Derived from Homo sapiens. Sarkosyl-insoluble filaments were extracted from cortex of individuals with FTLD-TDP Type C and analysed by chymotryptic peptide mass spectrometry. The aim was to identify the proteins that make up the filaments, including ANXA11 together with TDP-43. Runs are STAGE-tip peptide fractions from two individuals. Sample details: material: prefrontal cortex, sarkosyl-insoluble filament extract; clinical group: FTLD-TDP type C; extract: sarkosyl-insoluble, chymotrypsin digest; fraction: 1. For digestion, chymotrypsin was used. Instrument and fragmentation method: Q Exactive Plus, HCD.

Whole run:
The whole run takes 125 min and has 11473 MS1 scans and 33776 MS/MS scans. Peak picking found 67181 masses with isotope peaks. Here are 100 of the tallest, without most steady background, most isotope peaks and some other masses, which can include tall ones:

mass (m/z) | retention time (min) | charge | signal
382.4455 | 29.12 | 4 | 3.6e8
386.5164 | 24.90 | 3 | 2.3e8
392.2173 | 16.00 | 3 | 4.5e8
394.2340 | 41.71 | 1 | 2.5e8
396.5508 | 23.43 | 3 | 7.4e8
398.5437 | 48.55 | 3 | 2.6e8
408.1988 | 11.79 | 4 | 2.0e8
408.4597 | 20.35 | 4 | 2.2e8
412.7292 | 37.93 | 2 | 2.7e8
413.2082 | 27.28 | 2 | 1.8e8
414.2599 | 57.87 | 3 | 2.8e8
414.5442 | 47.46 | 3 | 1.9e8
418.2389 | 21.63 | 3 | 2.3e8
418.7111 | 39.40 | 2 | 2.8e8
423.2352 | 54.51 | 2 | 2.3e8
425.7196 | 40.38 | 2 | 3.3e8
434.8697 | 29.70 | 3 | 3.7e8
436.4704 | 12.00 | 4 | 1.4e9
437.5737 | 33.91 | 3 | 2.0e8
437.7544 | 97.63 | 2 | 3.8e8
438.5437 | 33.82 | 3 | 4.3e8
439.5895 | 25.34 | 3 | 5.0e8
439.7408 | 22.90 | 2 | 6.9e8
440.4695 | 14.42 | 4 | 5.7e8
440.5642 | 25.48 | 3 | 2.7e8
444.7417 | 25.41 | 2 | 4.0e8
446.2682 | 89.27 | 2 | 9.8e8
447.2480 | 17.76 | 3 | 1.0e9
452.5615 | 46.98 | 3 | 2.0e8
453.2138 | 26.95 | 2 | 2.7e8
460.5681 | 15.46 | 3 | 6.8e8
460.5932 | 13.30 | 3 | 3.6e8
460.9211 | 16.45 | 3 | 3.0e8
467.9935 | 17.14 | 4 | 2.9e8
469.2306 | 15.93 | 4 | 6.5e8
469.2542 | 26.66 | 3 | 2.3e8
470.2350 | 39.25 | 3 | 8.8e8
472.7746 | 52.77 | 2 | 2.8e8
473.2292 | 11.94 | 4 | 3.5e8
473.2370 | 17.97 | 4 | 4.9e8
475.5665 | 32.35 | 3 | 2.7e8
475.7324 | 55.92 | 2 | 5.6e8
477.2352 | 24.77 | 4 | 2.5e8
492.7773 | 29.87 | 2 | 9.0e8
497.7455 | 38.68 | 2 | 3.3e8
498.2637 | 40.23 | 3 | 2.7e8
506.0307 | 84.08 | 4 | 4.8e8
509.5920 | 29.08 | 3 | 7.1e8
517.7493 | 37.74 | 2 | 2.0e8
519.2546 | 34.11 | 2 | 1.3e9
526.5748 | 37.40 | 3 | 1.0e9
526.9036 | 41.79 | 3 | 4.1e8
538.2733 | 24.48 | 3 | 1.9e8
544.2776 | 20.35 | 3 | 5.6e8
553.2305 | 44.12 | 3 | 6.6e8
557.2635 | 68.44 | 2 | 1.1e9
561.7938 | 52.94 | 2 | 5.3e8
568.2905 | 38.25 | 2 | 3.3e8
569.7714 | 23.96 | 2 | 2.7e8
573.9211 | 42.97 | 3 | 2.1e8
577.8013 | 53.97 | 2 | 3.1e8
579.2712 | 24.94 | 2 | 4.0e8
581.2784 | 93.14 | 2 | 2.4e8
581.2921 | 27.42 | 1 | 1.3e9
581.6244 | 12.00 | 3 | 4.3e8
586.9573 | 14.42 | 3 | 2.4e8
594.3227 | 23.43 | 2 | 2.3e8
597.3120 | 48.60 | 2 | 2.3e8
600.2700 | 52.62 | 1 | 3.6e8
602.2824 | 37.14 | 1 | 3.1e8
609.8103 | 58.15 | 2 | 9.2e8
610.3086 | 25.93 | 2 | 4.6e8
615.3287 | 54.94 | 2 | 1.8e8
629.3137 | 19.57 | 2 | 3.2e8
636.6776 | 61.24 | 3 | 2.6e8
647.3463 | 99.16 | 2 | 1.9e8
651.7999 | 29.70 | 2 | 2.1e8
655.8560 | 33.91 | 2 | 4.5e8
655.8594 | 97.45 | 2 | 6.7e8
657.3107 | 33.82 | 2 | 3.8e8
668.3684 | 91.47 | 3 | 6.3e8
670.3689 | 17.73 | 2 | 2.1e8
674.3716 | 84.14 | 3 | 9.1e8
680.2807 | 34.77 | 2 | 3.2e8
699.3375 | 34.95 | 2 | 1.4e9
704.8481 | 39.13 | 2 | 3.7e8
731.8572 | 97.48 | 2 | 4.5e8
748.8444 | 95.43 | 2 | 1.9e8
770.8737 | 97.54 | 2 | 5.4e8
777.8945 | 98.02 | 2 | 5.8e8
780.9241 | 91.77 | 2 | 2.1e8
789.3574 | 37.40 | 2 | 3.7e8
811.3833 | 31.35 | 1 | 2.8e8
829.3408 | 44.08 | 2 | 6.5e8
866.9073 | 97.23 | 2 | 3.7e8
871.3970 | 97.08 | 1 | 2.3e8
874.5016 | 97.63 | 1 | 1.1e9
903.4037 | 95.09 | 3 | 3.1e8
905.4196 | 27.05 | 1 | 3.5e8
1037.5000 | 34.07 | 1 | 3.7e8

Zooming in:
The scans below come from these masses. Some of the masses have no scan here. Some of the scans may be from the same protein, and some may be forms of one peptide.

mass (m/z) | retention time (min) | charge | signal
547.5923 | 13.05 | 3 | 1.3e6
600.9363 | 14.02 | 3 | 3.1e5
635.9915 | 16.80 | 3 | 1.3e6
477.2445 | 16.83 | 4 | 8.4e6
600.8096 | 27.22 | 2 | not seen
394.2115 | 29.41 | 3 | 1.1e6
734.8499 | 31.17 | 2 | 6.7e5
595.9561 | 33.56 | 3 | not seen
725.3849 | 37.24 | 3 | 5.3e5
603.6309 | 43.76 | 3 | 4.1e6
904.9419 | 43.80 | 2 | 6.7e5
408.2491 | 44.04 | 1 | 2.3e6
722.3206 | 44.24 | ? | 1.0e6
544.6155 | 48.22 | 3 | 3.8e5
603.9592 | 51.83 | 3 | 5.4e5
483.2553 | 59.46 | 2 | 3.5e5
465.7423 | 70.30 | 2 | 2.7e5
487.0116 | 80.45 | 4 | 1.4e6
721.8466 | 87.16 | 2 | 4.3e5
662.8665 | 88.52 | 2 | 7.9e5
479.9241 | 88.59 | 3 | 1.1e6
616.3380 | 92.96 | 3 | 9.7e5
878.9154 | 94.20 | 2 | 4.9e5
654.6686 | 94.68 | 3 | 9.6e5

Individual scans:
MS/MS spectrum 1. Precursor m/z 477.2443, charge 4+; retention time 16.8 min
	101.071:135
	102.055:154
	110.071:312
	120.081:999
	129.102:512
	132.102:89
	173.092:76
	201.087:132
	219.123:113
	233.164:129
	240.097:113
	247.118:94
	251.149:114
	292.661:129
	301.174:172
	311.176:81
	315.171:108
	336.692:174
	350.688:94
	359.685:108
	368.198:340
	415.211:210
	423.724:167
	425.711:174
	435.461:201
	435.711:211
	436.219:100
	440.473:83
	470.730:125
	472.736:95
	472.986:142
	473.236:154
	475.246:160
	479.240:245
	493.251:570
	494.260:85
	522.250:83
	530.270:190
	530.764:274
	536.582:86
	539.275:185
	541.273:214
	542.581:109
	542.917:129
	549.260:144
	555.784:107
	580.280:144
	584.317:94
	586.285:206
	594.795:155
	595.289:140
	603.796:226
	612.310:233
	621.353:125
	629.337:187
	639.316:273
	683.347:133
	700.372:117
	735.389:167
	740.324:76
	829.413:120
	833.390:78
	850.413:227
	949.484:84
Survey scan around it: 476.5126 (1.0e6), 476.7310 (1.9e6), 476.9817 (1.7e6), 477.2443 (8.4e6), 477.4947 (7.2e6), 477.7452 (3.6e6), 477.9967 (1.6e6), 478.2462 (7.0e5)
Peptide matches:
1. KRESGAAEQVDNKGRNF: 0.99
Source protein: Rabankyrin-5 (ANKFY1, Q9P2R3)
Assigned peaks: 120.081 -> immonium F, 493.251 -> y4, 368.198 -> y6(2+), 530.764 -> y9-NH3(2+), 639.316 -> y11(2+), 479.240 -> b9(2+), 612.310 -> b6-NH3, 850.413 -> y7, 603.796 -> y10(2+), 541.273 -> b5-NH3, 415.211 -> b8(2+), 586.285 -> b11(2+), 530.270 -> y9-H2O(2+), 629.337 -> b6, 539.275 -> y9(2+), 425.711 -> y7(2+), 735.389 -> y6, 475.246 -> y8(2+), 594.795 -> y10-H2O(2+), 102.055 -> immonium E, 473.236 -> precursor-NH3(4+) iso1, 472.986 -> precursor-NH3(4+), 101.071 -> immonium Q, 683.347 -> b7-NH3, 201.087 -> AE internal, 470.730 -> b9-NH3(2+), 829.413 -> b8, 700.372 -> b7, 315.171 -> b6(2+), 359.685 -> y6-NH3(2+), 472.736 -> precursor-H2O(4+), 350.688 -> b7(2+), 949.484 -> y8, 311.176 -> y5(2+), 833.390 -> y7-NH3, 173.092 -> AE-CO internal

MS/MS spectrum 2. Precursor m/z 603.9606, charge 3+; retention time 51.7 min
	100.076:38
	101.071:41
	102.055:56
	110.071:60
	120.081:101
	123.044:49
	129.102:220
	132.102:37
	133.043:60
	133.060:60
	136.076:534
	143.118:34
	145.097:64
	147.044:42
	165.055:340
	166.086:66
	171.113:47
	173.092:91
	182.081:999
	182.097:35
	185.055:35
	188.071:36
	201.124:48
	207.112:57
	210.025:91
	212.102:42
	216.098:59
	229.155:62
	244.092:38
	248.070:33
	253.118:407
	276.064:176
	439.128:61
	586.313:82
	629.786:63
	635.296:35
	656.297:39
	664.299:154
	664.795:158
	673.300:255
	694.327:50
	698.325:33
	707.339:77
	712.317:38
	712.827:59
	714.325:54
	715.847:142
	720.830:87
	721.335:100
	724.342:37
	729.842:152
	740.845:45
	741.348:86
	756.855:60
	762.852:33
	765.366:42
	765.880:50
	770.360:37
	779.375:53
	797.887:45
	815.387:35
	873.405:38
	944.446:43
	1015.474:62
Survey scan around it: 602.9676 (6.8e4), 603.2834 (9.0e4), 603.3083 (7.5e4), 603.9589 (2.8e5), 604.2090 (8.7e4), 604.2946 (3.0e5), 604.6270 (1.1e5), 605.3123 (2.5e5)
Peptide matches:
1. ATGN(+0.98)DRKEAAENSLVAY: 0.85
Source protein: 14-3-3 protein epsilon (YWHAE, P62258)
Assigned peaks: 182.081 -> y1, 136.076 -> immonium Y, 253.118 -> y2, 673.300 -> b13(2+), 664.795 -> b13-NH3(2+), 664.299 -> b13-H2O(2+), 729.842 -> b14(2+), 721.335 -> b14-NH3(2+), 173.092 -> b2, 720.830 -> b14-H2O(2+), 145.097 -> a2, 629.786 -> b12(2+), 1015.474 -> b10, 216.098 -> EN-CO internal, 102.055 -> immonium E, 779.375 -> b15(2+), 201.124 -> SL internal, 171.113 -> VA internal, 944.446 -> b9, 212.102 -> b3-H2O, 244.092 -> EN internal, 873.405 -> b8, 143.118 -> VA-CO internal

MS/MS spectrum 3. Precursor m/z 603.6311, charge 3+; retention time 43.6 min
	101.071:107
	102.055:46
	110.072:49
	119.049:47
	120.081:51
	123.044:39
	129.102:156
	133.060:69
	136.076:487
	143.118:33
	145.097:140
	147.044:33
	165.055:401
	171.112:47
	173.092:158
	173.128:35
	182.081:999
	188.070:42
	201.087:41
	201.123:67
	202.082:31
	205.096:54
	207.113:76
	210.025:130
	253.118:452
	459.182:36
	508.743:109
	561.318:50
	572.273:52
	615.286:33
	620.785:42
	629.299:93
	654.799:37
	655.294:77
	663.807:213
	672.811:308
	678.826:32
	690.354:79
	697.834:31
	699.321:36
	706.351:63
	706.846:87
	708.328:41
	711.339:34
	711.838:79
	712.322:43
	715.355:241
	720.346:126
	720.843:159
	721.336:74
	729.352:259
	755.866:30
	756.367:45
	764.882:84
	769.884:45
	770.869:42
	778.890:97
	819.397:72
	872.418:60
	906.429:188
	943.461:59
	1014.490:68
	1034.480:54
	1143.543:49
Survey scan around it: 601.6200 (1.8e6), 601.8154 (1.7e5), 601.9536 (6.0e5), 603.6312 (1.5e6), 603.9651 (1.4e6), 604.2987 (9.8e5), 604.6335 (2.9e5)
Against scan 2, this peptide measures about 0.99 Da lighter. The peaks in common include that scan's b2, y1 and y2. Shifted by that mass, divided by the ion's charge: that scan's b8 to 872.418, b9 to 943.461, b10 to 1014.490, b12(2+) to 629.299, b13(2+) to 672.811.
Peptide matches:
1. ATGNDRKEAAENSLVAY: 0.99
Source protein: 14-3-3 protein epsilon (YWHAE, P62258)
Assigned peaks: 182.081 -> y1, 136.076 -> immonium Y, 253.118 -> y2, 672.811 -> b13(2+), 729.352 -> b14(2+), 663.807 -> b13-H2O(2+), 720.843 -> b14-NH3(2+), 173.092 -> b2, 145.097 -> a2, 720.346 -> b14-H2O(2+), 778.890 -> b15(2+), 629.299 -> b12(2+), 1014.490 -> b10, 201.123 -> SL internal, 872.418 -> b8, 943.461 -> b9, 572.273 -> b11(2+), 1143.543 -> b11, 171.112 -> VA internal, 102.055 -> immonium E, 769.884 -> b15-H2O(2+), 620.785 -> b12-NH3(2+), 201.087 -> EA internal, 459.182 -> b5, 173.128 -> SL-CO internal, 143.118 -> VA-CO internal, 615.286 -> b6, 202.082 -> NS internal

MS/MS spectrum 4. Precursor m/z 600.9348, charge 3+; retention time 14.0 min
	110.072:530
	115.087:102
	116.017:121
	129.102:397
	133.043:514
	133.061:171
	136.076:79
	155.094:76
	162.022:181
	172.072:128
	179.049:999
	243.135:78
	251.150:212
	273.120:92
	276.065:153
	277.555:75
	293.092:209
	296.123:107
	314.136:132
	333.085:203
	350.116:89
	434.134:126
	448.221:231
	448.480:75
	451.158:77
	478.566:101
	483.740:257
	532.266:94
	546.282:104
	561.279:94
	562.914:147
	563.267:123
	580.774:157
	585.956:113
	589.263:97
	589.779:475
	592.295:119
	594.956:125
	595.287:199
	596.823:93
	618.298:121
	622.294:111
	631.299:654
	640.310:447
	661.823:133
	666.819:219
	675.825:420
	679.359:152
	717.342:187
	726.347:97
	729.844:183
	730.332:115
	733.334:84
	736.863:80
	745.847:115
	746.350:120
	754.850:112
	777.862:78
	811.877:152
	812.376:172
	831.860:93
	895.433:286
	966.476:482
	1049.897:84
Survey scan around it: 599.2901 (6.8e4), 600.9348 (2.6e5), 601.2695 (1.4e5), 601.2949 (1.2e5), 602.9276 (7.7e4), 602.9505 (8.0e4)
Peptide matches:
1. IQRGSHTDAPDTATGNC(+57.02): 0.99
Source protein: Rabankyrin-5 (ANKFY1, Q9P2R3)
Assigned peaks: 179.049 -> y1, 631.299 -> b12-H2O(2+), 110.072 -> immonium H, 133.043 -> immonium C(cam), 966.476 -> b9, 589.779 -> b11(2+), 640.310 -> b12(2+), 675.825 -> b13(2+), 895.433 -> b8, 483.740 -> b9(2+), 448.221 -> b8(2+), 666.819 -> b13-H2O(2+), 293.092 -> y2, 333.085 -> y3-NH3, 717.342 -> b14-H2O(2+), 812.376 -> b16(2+) iso1, 580.774 -> b11-H2O(2+), 276.065 -> y2-NH3, 811.877 -> b16(2+), 679.359 -> b6, 314.136 -> PDT internal, 172.072 -> GN internal, 434.134 -> y4-NH3, 746.350 -> b15-NH3(2+), 745.847 -> b15-H2O(2+), 754.850 -> b15(2+), 296.123 -> PDT-H2O internal, 726.347 -> b14(2+), 532.266 -> b10(2+), 273.120 -> TGN internal, 350.116 -> y3, 451.158 -> y4

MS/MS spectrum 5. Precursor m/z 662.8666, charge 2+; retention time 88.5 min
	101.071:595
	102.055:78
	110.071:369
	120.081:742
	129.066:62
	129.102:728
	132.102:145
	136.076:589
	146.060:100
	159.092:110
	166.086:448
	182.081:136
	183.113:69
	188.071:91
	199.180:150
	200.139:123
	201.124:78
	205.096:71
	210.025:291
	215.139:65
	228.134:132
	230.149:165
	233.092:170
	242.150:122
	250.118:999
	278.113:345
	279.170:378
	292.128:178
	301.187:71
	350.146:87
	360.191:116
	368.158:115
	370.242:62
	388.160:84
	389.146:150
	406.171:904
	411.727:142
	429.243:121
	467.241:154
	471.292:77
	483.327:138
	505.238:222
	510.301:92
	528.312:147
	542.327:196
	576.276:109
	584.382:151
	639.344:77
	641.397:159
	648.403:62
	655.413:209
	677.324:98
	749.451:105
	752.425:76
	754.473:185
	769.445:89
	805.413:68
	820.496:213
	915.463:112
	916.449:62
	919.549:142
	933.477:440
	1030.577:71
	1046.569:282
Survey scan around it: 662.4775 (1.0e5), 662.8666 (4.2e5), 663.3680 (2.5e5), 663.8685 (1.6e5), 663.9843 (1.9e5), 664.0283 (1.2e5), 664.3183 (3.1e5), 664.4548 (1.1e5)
Peptide matches:
1. NYQVATKQLLF: 0.99
Source protein: Rabankyrin-5 (ANKFY1, Q9P2R3)
Assigned peaks: 250.118 -> a2, 406.171 -> b3, 120.081 -> immonium F, 101.071 -> immonium Q, 136.076 -> immonium Y, 166.086 -> y1, 933.477 -> b8, 279.170 -> y2, 278.113 -> b2, 1046.569 -> b9, 505.238 -> b4, 820.496 -> y7, 292.128 -> YQ internal, 230.149 -> TK internal, 467.241 -> b8(2+), 389.146 -> b3-NH3, 919.549 -> y8, 483.327 -> KQLL internal, 228.134 -> QV internal, 200.139 -> QV-CO internal, 242.150 -> QL internal, 429.243 -> ATKQ internal, 915.463 -> b8-H2O, 576.276 -> b5, 749.451 -> y6, 677.324 -> b6, 388.160 -> b3-H2O, 471.292 -> TKQL internal, 1030.577 -> y9-NH3, 301.187 -> ATK internal, 805.413 -> b7, 916.449 -> b8-NH3, 370.242 -> KQL internal, 648.403 -> y5

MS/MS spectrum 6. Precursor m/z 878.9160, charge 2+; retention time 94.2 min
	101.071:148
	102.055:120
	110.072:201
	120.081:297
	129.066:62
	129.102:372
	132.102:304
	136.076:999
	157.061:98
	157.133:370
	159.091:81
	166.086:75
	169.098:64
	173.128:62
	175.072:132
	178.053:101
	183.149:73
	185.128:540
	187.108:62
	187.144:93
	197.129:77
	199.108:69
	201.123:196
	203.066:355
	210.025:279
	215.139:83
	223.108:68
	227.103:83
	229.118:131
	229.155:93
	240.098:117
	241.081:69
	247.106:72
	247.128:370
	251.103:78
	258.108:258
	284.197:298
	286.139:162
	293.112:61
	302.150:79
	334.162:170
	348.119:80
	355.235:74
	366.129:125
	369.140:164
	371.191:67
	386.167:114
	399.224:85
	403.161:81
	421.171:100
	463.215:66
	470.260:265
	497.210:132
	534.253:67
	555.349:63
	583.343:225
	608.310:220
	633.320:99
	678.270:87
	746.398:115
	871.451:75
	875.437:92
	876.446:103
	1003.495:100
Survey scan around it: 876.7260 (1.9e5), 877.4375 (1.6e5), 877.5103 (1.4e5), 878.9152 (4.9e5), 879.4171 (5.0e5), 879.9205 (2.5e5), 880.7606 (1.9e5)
Peptide matches:
1. AIVADLYEQEQYSDL: 0.99
Source protein: Rabankyrin-5 (ANKFY1, Q9P2R3)
Assigned peaks: 136.076 -> immonium Y, 185.128 -> b2, 247.128 -> y2, 157.133 -> a2, 203.066 -> SD internal, 132.102 -> y1, 284.197 -> b3, 470.260 -> b5, 258.108 -> EQ internal, 583.343 -> b6, 334.162 -> y3, 286.139 -> VAD internal, 101.071 -> immonium Q, 175.072 -> SD-CO internal, 229.118 -> y2-H2O, 366.129 -> YSD internal, 102.055 -> immonium E, 240.098 -> EQ-H2O internal, 746.398 -> b7, 386.167 -> QEQ internal, 1003.495 -> b9, 421.171 -> YEQ internal, 875.437 -> b8, 399.224 -> IVAD internal, 403.161 -> YEQ-H2O internal, 348.119 -> YSD-H2O internal, 251.103 -> YS internal, 355.235 -> b4, 223.108 -> YS-CO internal, 534.253 -> LYEQ internal, 463.215 -> ADLY internal, 555.349 -> a6, 293.112 -> YE internal

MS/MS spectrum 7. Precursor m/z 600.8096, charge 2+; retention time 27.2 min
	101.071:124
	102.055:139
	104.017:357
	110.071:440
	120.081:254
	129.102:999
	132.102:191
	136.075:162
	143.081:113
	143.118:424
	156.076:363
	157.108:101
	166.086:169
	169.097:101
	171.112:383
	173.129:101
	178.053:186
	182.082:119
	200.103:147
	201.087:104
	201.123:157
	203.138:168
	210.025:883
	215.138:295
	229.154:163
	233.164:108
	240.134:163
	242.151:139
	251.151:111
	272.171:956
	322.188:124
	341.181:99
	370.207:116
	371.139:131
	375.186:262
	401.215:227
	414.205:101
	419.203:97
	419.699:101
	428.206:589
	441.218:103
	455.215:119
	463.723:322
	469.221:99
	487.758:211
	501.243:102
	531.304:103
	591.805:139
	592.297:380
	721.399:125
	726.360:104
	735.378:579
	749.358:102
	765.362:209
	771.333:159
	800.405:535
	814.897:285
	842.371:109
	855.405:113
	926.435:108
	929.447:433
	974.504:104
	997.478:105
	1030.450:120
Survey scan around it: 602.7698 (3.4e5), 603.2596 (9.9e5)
Peptide matches:
1. QRAAGAGNEAAAL as its M+1 isotope: 0.60
Source protein: Rabankyrin-5 (ANKFY1, Q9P2R3), if the peptide is right
Assigned peaks: 428.206 -> b9(2+), 463.723 -> b10(2+), 132.102 -> y1, 203.138 -> y2, 102.055 -> immonium E, 101.071 -> a1, 455.215 -> b10-NH3(2+), 855.405 -> b9, 926.435 -> b10, 997.478 -> b11, 726.360 -> b8, 419.203 -> b9-H2O(2+)

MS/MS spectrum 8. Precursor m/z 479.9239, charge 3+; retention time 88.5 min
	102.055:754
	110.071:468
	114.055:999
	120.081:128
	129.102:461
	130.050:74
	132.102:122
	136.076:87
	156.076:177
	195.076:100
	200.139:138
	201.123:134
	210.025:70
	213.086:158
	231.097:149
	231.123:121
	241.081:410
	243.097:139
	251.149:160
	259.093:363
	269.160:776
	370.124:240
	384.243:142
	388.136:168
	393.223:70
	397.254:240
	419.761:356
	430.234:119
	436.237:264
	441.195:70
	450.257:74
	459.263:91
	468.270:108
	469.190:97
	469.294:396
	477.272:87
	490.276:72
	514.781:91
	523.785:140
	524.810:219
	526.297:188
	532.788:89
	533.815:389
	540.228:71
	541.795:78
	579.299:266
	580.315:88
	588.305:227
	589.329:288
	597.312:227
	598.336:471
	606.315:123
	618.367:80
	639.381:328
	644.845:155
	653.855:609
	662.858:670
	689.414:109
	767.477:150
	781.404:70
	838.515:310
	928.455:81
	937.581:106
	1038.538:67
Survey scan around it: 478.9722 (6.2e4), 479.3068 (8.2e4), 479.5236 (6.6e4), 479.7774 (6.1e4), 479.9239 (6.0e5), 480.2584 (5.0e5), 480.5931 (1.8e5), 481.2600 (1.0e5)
Peptide matches:
1. (+42.01)-AEEEVAKLEKHL: 0.99
Source protein: Rabankyrin-5 (ANKFY1, Q9P2R3)
Assigned peaks: 114.055 -> b1, 269.160 -> y2, 102.055 -> immonium E, 662.858 -> y11(2+), 653.855 -> y11-H2O(2+), 598.336 -> y10(2+), 110.071 -> immonium H, 241.081 -> EE-H2O internal, 469.294 -> y8(2+), 533.815 -> y9(2+), 259.093 -> EE internal, 419.761 -> y7(2+), 639.381 -> y5, 838.515 -> y7, 589.329 -> y10-H2O(2+), 370.124 -> EEE-H2O internal, 397.254 -> y3, 524.810 -> y9-H2O(2+), 526.297 -> y4, 388.136 -> EEE internal, 251.149 -> y2-H2O, 767.477 -> y6, 231.097 -> EE-CO internal, 384.243 -> y6(2+), 243.097 -> b2, 200.139 -> AK internal, 132.102 -> y1, 937.581 -> y8

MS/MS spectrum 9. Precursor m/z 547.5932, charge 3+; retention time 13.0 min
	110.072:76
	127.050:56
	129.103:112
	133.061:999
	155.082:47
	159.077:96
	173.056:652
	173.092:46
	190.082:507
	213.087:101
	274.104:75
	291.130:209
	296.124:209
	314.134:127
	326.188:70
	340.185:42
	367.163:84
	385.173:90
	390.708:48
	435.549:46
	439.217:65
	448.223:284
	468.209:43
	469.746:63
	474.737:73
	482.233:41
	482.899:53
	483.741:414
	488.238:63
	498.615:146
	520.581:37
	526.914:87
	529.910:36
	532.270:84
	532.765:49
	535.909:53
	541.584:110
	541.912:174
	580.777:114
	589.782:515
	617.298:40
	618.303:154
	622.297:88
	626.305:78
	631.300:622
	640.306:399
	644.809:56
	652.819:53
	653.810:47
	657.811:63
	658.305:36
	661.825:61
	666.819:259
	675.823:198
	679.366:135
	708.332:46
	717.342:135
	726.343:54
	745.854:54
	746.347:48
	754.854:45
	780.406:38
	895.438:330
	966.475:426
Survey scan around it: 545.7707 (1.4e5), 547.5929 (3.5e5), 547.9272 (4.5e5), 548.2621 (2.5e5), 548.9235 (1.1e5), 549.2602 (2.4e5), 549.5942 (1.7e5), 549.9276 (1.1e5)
Against scan 4, the neutral mass is about 160.02 Da lighter. Recurring here: that scan's b9, b9(2+), b10(2+), b11(2+), b12(2+), b13(2+), b14(2+) and b15(2+). Shifted by that mass: scan 4's y4 to 291.130 (y3 here).
Peptide matches:
1. IQRGSHTDAPDTATGN: 0.99
Source protein: Rabankyrin-5 (ANKFY1, Q9P2R3)
Assigned peaks: 133.061 -> y1, 173.056 -> y2-NH3, 631.300 -> b12-H2O(2+), 589.782 -> b11(2+), 190.082 -> y2, 966.475 -> b9, 483.741 -> b9(2+), 640.306 -> b12(2+), 895.438 -> b8, 448.223 -> b8(2+), 666.819 -> b13-H2O(2+), 296.124 -> PDT-H2O internal, 291.130 -> y3, 675.823 -> b13(2+), 541.912 -> precursor-NH3(3+), 679.366 -> b6, 717.342 -> b14-H2O(2+), 314.134 -> PDT internal, 580.777 -> b11-H2O(2+), 541.584 -> precursor-H2O(3+), 213.087 -> PD internal, 159.077 -> TG internal, 385.173 -> TDAP internal, 532.270 -> b10(2+), 110.072 -> immonium H, 274.104 -> y3-NH3, 474.737 -> b9-H2O(2+), 439.217 -> b8-H2O(2+), 745.854 -> b15-H2O(2+), 726.343 -> b14(2+), 390.708 -> b7(2+), 746.347 -> b15-NH3(2+), 155.082 -> TA-H2O internal, 173.092 -> TA internal, 754.854 -> b15(2+), 340.185 -> b6(2+), 780.406 -> b7

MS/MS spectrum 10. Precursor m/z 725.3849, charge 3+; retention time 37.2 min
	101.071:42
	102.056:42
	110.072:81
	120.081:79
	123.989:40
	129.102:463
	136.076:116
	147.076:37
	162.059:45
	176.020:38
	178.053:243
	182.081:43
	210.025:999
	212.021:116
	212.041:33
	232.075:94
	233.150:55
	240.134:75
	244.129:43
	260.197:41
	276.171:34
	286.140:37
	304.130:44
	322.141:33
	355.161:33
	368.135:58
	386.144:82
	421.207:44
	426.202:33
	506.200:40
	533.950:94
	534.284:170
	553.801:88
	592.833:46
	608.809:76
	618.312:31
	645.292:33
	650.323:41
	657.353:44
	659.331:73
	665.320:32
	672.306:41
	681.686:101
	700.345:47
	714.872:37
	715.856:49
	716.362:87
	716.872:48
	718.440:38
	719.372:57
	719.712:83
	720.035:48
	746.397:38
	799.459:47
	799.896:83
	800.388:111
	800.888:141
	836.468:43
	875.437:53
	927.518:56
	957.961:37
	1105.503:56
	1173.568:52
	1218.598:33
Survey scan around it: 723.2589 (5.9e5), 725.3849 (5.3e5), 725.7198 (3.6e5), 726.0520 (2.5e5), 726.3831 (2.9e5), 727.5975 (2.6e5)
Peptide matches:
1. RIISSIEQKEEN(+0.98)KGGEDKL: 0.45
2. RIISSIEQKEENKGGEDKL as its M+1 isotope: 0.45
Source protein: 14-3-3 protein epsilon (YWHAE, P62258)
Assigned peaks for the leading candidate: 800.888 -> y14-NH3(2+), 800.388 -> y14-H2O(2+), 719.712 -> precursor-NH3(3+), 719.372 -> precursor-H2O(3+), 927.518 -> b8, 799.459 -> b7, 592.833 -> b10(2+), 657.353 -> b11(2+), 101.071 -> immonium Q, 102.056 -> immonium E, 260.197 -> y2, 746.397 -> y7, 714.872 -> b12(2+), 957.961 -> b17(2+), 618.312 -> y6

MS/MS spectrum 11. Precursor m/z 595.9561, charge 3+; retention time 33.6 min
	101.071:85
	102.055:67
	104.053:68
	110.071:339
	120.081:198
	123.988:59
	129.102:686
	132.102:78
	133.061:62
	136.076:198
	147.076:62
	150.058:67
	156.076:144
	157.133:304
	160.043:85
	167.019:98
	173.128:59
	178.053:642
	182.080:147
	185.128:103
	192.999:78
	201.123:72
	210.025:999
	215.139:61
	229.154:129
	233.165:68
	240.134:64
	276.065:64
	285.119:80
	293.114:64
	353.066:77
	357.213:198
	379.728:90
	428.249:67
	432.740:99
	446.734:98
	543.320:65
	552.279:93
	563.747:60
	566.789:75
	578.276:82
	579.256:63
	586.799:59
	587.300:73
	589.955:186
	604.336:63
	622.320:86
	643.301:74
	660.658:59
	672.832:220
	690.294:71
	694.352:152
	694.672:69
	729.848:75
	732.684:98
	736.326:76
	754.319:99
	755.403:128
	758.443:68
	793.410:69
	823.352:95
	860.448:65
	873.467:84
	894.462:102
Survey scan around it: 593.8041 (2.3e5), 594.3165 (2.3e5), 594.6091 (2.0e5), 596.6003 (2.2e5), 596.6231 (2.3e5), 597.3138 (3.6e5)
Peptide matches:
1. QAGANPN(+0.98)MQDSKGRTPL: 0.85
Source protein: Rabankyrin-5 (ANKFY1, Q9P2R3)
Assigned peaks: 672.832 -> y12(2+), 589.955 -> precursor-H2O(3+), 229.154 -> y2, 379.728 -> y7(2+), 101.071 -> a1, 873.467 -> y8, 132.102 -> y1, 729.848 -> y13(2+), 566.789 -> y10(2+), 758.443 -> y7, 104.053 -> immonium M, 543.320 -> y5

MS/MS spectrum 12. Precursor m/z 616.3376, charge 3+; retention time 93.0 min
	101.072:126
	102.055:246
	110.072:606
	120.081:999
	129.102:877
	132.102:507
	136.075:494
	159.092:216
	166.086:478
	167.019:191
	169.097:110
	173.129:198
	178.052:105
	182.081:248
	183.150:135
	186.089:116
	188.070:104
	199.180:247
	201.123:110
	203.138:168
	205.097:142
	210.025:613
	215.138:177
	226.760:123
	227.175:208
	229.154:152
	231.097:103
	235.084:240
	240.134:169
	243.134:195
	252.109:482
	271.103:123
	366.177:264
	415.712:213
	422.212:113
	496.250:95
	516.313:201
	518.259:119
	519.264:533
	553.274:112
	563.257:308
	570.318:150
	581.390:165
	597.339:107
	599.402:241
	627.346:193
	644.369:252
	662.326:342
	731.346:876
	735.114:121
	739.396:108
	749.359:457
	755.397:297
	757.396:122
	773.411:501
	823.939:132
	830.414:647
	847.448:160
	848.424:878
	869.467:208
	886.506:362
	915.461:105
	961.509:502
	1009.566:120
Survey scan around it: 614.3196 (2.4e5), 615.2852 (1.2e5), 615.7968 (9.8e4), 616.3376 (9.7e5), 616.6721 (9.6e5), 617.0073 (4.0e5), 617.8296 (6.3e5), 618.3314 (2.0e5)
Peptide matches:
1. NHPDVVSVILEQKANAL: 0.99
Source protein: Rabankyrin-5 (ANKFY1, Q9P2R3)
Assigned peaks: 848.424 -> b8, 731.346 -> b7-H2O, 830.414 -> b8-H2O, 110.072 -> immonium H, 132.102 -> y1, 961.509 -> b9, 773.411 -> y7, 252.109 -> b2, 749.359 -> b7, 886.506 -> y8, 662.326 -> b6, 563.257 -> b5, 755.397 -> y7-H2O, 366.177 -> b7-H2O(2+), 644.369 -> y6, 199.180 -> IL-CO internal, 102.055 -> immonium E, 235.084 -> b2-NH3, 415.712 -> b8-H2O(2+), 227.175 -> IL internal, 869.467 -> y8-NH3, 516.313 -> y5, 243.134 -> LE internal, 627.346 -> y6-NH3, 215.138 -> LE-CO internal, 203.138 -> y2, 101.072 -> immonium Q, 757.396 -> b14-NH3(2+), 186.089 -> AN internal

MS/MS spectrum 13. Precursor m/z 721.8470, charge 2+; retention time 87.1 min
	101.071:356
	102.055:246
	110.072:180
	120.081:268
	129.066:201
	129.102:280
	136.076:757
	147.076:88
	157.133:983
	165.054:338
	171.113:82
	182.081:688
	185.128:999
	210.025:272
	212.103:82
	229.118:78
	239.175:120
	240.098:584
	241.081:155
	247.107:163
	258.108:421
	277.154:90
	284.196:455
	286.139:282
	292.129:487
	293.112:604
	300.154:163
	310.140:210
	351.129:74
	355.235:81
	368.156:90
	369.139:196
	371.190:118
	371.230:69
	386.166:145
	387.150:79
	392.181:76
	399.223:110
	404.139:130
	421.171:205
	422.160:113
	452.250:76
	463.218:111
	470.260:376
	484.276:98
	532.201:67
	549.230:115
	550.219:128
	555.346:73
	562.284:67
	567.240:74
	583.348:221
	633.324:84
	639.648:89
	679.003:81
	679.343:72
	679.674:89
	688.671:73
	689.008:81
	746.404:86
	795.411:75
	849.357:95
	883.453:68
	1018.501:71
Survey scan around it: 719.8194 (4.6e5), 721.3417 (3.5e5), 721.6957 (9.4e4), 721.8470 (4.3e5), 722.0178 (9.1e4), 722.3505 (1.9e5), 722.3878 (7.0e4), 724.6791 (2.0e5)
Peptide matches:
1. AIVADLYEQEQY as its M+1 isotope: 0.99
Source protein: Rabankyrin-5 (ANKFY1, Q9P2R3)
Assigned peaks: 185.128 -> b2, 157.133 -> a2, 136.076 -> immonium Y, 182.081 -> y1, 293.112 -> y2-NH3, 240.098 -> EQ-H2O internal, 292.129 -> y2-H2O, 284.196 -> b3, 258.108 -> EQ internal, 470.260 -> b5, 101.071 -> immonium Q, 286.139 -> VAD internal, 102.055 -> immonium E, 583.348 -> b6, 310.140 -> y2, 421.171 -> y3-H2O, 369.139 -> EQE-H2O internal, 300.154 -> ADL internal, 386.166 -> QEQ internal, 550.219 -> y4-NH3, 549.230 -> y4-H2O, 463.218 -> ADLY internal, 399.223 -> IVAD internal, 277.154 -> LY internal, 368.156 -> QEQ-H2O internal, 746.404 -> b7, 171.113 -> VA internal, 355.235 -> b4, 387.150 -> EQE internal, 229.118 -> DL internal, 452.250 -> b5-H2O, 392.181 -> DLY internal, 567.240 -> y4, 555.346 -> a6

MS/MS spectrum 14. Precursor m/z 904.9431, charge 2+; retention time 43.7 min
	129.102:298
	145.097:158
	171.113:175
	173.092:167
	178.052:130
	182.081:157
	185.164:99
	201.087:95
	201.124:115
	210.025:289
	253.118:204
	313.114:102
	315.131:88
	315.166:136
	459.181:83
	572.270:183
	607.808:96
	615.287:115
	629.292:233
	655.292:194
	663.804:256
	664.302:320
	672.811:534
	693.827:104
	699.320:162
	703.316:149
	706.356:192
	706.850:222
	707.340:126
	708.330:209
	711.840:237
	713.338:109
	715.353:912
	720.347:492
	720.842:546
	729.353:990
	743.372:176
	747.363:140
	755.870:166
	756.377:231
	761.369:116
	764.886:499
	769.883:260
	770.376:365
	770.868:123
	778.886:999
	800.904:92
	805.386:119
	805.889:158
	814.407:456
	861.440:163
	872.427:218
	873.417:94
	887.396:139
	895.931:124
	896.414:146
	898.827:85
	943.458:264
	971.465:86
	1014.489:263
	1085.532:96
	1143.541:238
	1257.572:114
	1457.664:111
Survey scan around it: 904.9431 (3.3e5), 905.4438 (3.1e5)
Same neutral mass as scan 3, in a different charge state and at about the same time. Recurring here: that scan's b11, b11(2+), b12(2+), b13(2+), b14(2+), b15(2+), y1 and y2.
Peptide matches:
1. ATGNDRKEAAENSLVAY: 0.99
Source protein: 14-3-3 protein epsilon (YWHAE, P62258)
Assigned peaks: 778.886 -> b15(2+), 729.353 -> b14(2+), 720.842 -> b14-NH3(2+), 672.811 -> b13(2+), 720.347 -> b14-H2O(2+), 814.407 -> b16(2+), 770.376 -> b15-NH3(2+), 664.302 -> b13-NH3(2+), 943.458 -> b9, 1014.489 -> b10, 769.883 -> b15-H2O(2+), 663.804 -> b13-H2O(2+), 1143.541 -> b11, 629.292 -> b12(2+), 872.427 -> b8, 253.118 -> y2, 572.270 -> b11(2+), 743.372 -> b7, 171.113 -> VA internal, 173.092 -> b2, 145.097 -> a2, 805.889 -> b16-NH3(2+), 182.081 -> y1, 896.414 -> precursor-NH3(2+), 315.166 -> NSL internal, 895.931 -> precursor-H2O(2+), 805.386 -> b16-H2O(2+), 201.124 -> SL internal, 615.287 -> b6, 1257.572 -> b12, 201.087 -> EA internal, 315.131 -> AEN internal, 459.181 -> b5

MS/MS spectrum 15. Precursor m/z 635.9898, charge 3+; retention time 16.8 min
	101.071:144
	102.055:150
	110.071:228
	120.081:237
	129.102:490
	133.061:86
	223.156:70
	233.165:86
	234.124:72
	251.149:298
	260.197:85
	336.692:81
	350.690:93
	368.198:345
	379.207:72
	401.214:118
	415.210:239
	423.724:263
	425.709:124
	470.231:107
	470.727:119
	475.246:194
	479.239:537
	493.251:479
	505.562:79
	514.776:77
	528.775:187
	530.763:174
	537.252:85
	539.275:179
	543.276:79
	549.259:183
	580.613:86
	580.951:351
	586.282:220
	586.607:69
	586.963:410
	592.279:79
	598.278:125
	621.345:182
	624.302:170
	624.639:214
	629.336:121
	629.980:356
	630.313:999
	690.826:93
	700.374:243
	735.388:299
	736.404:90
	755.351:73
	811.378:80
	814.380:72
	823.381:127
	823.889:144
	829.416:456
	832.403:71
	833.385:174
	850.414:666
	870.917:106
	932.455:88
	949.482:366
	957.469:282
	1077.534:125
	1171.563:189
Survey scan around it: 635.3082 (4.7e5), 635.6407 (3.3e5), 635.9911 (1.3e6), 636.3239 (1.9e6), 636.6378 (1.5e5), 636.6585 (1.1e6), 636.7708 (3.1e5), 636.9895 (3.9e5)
The same neutral mass as scan 1, in a different charge state and at about the same time. Recurring here: scan 1's y4, y6, y6(2+), y7, y7(2+), y8, y8(2+) and y9(2+).
Peptide matches:
1. KRESGAAEQVDNKGRNF: 0.99
Source protein: Rabankyrin-5 (ANKFY1, Q9P2R3)
Assigned peaks: 630.313 -> precursor-NH3(3+), 850.414 -> y7, 479.239 -> b9(2+), 493.251 -> y4, 829.416 -> b8, 949.482 -> y8, 629.980 -> precursor-H2O(3+), 368.198 -> y6(2+), 735.388 -> y6, 957.469 -> b9, 700.374 -> b7, 415.210 -> b8(2+), 120.081 -> immonium F, 586.282 -> b11(2+), 475.246 -> y8(2+), 1171.563 -> b11, 528.775 -> b10(2+), 621.345 -> y5, 539.275 -> y9(2+), 530.763 -> y9-NH3(2+), 833.385 -> y7-NH3, 102.055 -> immonium E, 101.071 -> immonium Q, 1077.534 -> y9, 425.709 -> y7(2+), 629.336 -> b6, 470.727 -> b9-NH3(2+), 470.231 -> b9-H2O(2+), 350.690 -> b7(2+), 932.455 -> y8-NH3, 811.378 -> y15(2+), 832.403 -> y7-H2O

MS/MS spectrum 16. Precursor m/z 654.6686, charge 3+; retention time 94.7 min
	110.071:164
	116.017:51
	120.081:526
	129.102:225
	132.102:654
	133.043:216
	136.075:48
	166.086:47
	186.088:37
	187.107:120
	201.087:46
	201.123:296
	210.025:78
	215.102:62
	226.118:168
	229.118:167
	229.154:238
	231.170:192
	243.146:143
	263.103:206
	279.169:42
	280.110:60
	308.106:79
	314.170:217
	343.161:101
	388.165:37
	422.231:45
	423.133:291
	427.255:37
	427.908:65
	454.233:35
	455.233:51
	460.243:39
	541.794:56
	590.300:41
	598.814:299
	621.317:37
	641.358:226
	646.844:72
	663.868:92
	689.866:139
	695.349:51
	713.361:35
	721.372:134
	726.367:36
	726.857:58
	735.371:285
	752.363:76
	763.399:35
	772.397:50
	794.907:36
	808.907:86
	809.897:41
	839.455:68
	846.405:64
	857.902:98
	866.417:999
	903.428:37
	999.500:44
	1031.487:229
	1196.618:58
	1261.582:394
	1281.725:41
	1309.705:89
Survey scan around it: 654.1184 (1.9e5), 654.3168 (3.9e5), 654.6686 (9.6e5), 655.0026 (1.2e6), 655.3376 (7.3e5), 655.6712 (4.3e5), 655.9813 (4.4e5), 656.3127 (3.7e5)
Peptide matches:
1. DLNKPVRVC(+57.02)NIC(+57.02)FDVL: 0.99
Source protein: Rabankyrin-5 (ANKFY1, Q9P2R3)
Assigned peaks: 866.417 -> b14(2+), 132.102 -> y1, 120.081 -> immonium F, 598.814 -> b10(2+), 201.123 -> a2, 423.133 -> C(+57.02)FD internal, 735.371 -> b12(2+), 133.043 -> immonium C(cam), 263.103 -> FD internal, 231.170 -> y2, 229.118 -> b2, 243.146 -> NK internal, 187.107 -> DV-CO internal, 343.161 -> b3, 857.902 -> b14-NH3(2+), 1309.705 -> b11, 808.907 -> b13(2+), 308.106 -> C(+57.02)F internal, 646.844 -> b11-NH3(2+), 215.102 -> DV internal, 280.110 -> C(+57.02)F-CO internal, 726.857 -> b12-NH3(2+), 1196.618 -> b10, 541.794 -> b9(2+), 590.300 -> b10-NH3(2+), 388.165 -> C(+57.02)NI internal, 726.367 -> b12-H2O(2+), 454.233 -> b4-NH3

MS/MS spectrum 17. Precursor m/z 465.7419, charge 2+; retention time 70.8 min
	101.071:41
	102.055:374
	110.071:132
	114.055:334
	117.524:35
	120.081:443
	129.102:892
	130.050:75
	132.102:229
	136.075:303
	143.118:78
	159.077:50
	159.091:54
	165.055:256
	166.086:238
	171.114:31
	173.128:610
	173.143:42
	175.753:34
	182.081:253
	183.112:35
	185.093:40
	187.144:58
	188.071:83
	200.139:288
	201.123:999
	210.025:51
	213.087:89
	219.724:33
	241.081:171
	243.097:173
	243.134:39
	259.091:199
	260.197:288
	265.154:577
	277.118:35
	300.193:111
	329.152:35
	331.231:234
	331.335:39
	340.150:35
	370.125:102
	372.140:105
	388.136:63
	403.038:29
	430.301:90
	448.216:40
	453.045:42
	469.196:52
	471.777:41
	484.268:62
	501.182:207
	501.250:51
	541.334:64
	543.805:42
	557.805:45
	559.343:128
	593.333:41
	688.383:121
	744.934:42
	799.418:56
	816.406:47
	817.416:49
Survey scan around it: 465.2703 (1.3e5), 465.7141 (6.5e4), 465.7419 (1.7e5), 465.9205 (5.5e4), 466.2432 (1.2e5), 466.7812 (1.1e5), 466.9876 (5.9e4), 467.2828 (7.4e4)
Compared with scan 8, this peptide measures about 507.28 Da lighter. Recurring here: that scan's b1, b2 and y1. Shifted by that mass: scan 8's y6 to 260.197 (y2 here), y7 to 331.231 (y3 here), y8 to 430.301 (y4 here).
Peptide matches:
1. (+42.01)-AEEEVAKL: 0.99
Source protein: Rabankyrin-5 (ANKFY1, Q9P2R3)
Assigned peaks: 102.055 -> immonium E, 114.055 -> b1, 260.197 -> y2, 331.231 -> y3, 132.102 -> y1, 501.182 -> b4, 243.097 -> b2, 559.343 -> y5, 688.383 -> y6, 372.140 -> b3, 370.125 -> EEE-H2O internal, 430.301 -> y4, 541.334 -> y5-H2O, 388.136 -> EEE internal, 799.418 -> y7-H2O

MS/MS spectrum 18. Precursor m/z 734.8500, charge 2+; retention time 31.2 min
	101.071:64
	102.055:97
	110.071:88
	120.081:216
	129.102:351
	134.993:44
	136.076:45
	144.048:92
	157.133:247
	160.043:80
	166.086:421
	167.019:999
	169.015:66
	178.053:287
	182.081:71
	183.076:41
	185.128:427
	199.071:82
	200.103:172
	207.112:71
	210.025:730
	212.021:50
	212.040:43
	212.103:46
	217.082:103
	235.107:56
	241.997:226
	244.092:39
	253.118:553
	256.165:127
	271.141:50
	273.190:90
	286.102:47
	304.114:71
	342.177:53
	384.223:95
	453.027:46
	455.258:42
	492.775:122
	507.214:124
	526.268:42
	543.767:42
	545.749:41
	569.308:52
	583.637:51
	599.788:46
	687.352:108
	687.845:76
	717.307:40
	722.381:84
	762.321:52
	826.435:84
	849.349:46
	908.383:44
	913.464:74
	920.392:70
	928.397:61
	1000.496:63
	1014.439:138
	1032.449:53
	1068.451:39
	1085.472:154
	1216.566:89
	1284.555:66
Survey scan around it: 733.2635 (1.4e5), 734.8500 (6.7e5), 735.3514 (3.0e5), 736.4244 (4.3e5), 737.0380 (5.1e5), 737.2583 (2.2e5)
Peptide matches:
1. LAAQANKESSSESF: 0.99
Source protein: Rabankyrin-5 (ANKFY1, Q9P2R3)
Assigned peaks: 253.118 -> y2, 185.128 -> b2, 166.086 -> y1, 157.133 -> a2, 120.081 -> immonium F, 1085.472 -> y10, 1014.439 -> y9, 256.165 -> b3, 102.055 -> immonium E, 384.223 -> b4, 1216.566 -> b12, 826.435 -> b8, 913.464 -> b9, 304.114 -> ESS internal, 1284.555 -> y12, 101.071 -> immonium Q, 1000.496 -> b10, 235.107 -> y2-H2O, 342.177 -> AAQA internal, 569.308 -> b6, 271.141 -> AAQ internal, 286.102 -> ESS-H2O internal, 599.788 -> b12-H2O(2+), 455.258 -> b5, 1068.451 -> y10-NH3

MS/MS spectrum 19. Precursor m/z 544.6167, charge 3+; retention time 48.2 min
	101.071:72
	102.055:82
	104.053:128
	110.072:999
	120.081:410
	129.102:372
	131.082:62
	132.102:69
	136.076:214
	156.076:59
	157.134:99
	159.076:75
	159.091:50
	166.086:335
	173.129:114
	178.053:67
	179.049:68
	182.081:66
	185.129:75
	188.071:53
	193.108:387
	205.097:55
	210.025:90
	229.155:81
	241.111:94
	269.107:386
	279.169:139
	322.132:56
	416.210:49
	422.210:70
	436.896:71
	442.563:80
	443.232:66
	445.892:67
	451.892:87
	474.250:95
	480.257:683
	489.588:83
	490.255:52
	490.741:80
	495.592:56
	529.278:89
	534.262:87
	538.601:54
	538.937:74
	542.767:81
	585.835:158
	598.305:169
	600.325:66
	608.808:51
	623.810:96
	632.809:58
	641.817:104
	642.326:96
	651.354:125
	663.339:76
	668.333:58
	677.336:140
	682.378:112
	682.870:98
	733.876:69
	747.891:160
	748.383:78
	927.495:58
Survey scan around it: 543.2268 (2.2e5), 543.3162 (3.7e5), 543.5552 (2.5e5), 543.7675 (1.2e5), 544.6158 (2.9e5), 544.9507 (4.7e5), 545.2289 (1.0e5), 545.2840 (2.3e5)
Peptide matches:
1. HMAIQRQDSKSALF: 0.99
Source protein: Rabankyrin-5 (ANKFY1, Q9P2R3)
Assigned peaks: 110.072 -> immonium H, 120.081 -> immonium F, 269.107 -> b2, 166.086 -> y1, 598.305 -> b10(2+), 747.891 -> y13(2+), 677.336 -> b12(2+), 279.169 -> y2, 104.053 -> immonium M, 682.378 -> y12(2+), 641.817 -> b11(2+), 157.134 -> AI-CO internal, 241.111 -> a2, 534.262 -> b9(2+), 490.741 -> b8(2+), 159.076 -> SA internal, 185.129 -> AI internal, 538.937 -> precursor-NH3(3+), 101.071 -> immonium Q, 733.876 -> b13(2+), 131.082 -> SA-CO internal, 668.333 -> b12-H2O(2+), 632.809 -> b11-H2O(2+), 322.132 -> b3-H2O, 538.601 -> precursor-H2O(3+)

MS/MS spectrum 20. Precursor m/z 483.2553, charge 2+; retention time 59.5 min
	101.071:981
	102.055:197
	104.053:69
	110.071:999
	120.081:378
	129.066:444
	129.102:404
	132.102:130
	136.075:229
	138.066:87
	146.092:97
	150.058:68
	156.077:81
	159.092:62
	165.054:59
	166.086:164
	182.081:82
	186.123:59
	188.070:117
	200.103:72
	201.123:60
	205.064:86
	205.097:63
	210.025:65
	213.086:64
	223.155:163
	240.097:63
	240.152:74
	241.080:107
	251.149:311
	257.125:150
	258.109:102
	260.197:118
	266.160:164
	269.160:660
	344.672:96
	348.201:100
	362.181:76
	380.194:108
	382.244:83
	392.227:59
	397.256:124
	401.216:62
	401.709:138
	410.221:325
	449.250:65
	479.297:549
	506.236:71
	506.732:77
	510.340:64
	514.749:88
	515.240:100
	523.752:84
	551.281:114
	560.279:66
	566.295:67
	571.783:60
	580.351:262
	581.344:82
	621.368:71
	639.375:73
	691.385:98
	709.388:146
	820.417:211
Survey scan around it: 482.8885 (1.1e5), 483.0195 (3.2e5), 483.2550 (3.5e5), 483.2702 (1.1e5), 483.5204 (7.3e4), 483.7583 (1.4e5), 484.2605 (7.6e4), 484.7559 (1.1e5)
Peptide matches:
1. GAQETPLHL: 0.99
Source protein: Rabankyrin-5 (ANKFY1, Q9P2R3)
Assigned peaks: 110.071 -> immonium H, 101.071 -> a2, 269.160 -> y2, 479.297 -> y4, 129.066 -> b2, 410.221 -> y7-H2O(2+), 251.149 -> y2-H2O, 820.417 -> y7-NH3, 102.055 -> immonium E, 257.125 -> b3, 709.388 -> y6, 132.102 -> y1, 258.109 -> QE internal, 348.201 -> PLH internal, 382.244 -> y3, 240.152 -> y4(2+), 200.103 -> AQ internal, 449.250 -> TPLH internal, 240.097 -> b3-NH3

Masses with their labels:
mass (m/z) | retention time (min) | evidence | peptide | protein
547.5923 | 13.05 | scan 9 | IQRGSHTDAPDTATGN | ANKFY1
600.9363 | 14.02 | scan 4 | IQRGSHTDAPDTATGNC(+57.02) | ANKFY1
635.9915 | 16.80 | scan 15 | KRESGAAEQVDNKGRNF | ANKFY1
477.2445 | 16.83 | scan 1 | KRESGAAEQVDNKGRNF | ANKFY1
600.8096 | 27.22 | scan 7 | QRAAGAGNEAAAL as its M+1 isotope (uncertain) | ANKFY1, if the peptide is right
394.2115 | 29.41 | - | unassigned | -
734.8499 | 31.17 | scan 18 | LAAQANKESSSESF | ANKFY1
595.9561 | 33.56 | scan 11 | QAGANPN(+0.98)MQDSKGRTPL | ANKFY1
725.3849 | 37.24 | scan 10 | RIISSIEQKEEN(+0.98)KGGEDKL (uncertain) | YWHAE
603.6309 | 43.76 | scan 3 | ATGNDRKEAAENSLVAY | YWHAE
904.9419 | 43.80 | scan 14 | ATGNDRKEAAENSLVAY | YWHAE
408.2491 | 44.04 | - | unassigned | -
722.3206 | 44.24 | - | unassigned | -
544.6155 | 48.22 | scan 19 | HMAIQRQDSKSALF | ANKFY1
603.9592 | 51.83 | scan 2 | ATGN(+0.98)DRKEAAENSLVAY | YWHAE
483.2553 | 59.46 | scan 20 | GAQETPLHL | ANKFY1
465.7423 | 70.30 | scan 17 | (+42.01)-AEEEVAKL | ANKFY1
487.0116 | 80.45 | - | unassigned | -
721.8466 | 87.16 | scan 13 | AIVADLYEQEQY as its M+1 isotope | ANKFY1
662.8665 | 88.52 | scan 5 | NYQVATKQLLF | ANKFY1
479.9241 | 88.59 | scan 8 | (+42.01)-AEEEVAKLEKHL | ANKFY1
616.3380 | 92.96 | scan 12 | NHPDVVSVILEQKANAL | ANKFY1
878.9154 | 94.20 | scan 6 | AIVADLYEQEQYSDL | ANKFY1
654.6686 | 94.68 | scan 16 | DLNKPVRVC(+57.02)NIC(+57.02)FDVL | ANKFY1

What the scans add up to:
- Scans 1, 4, 5, 6, 8, 9, 11, 12, 13, 15, 16, 17, 18, 19 and 20: 14 peptides of Rabankyrin-5 (ANKFY1, Q9P2R3). These scans cover residues 2-13, 37-50, 56-70, 321-329, 355-371, 444-460, 554-570, 627-640, 858-874, 1082-1092 and 1148-1163 of its 1169 residues. Scan 7 may belong here too.
- Scans 2, 3, 10 and 14: 2 peptides of 14-3-3 protein epsilon (YWHAE, P62258). These scans cover residues 61-79 and 136-152 of its 255 residues.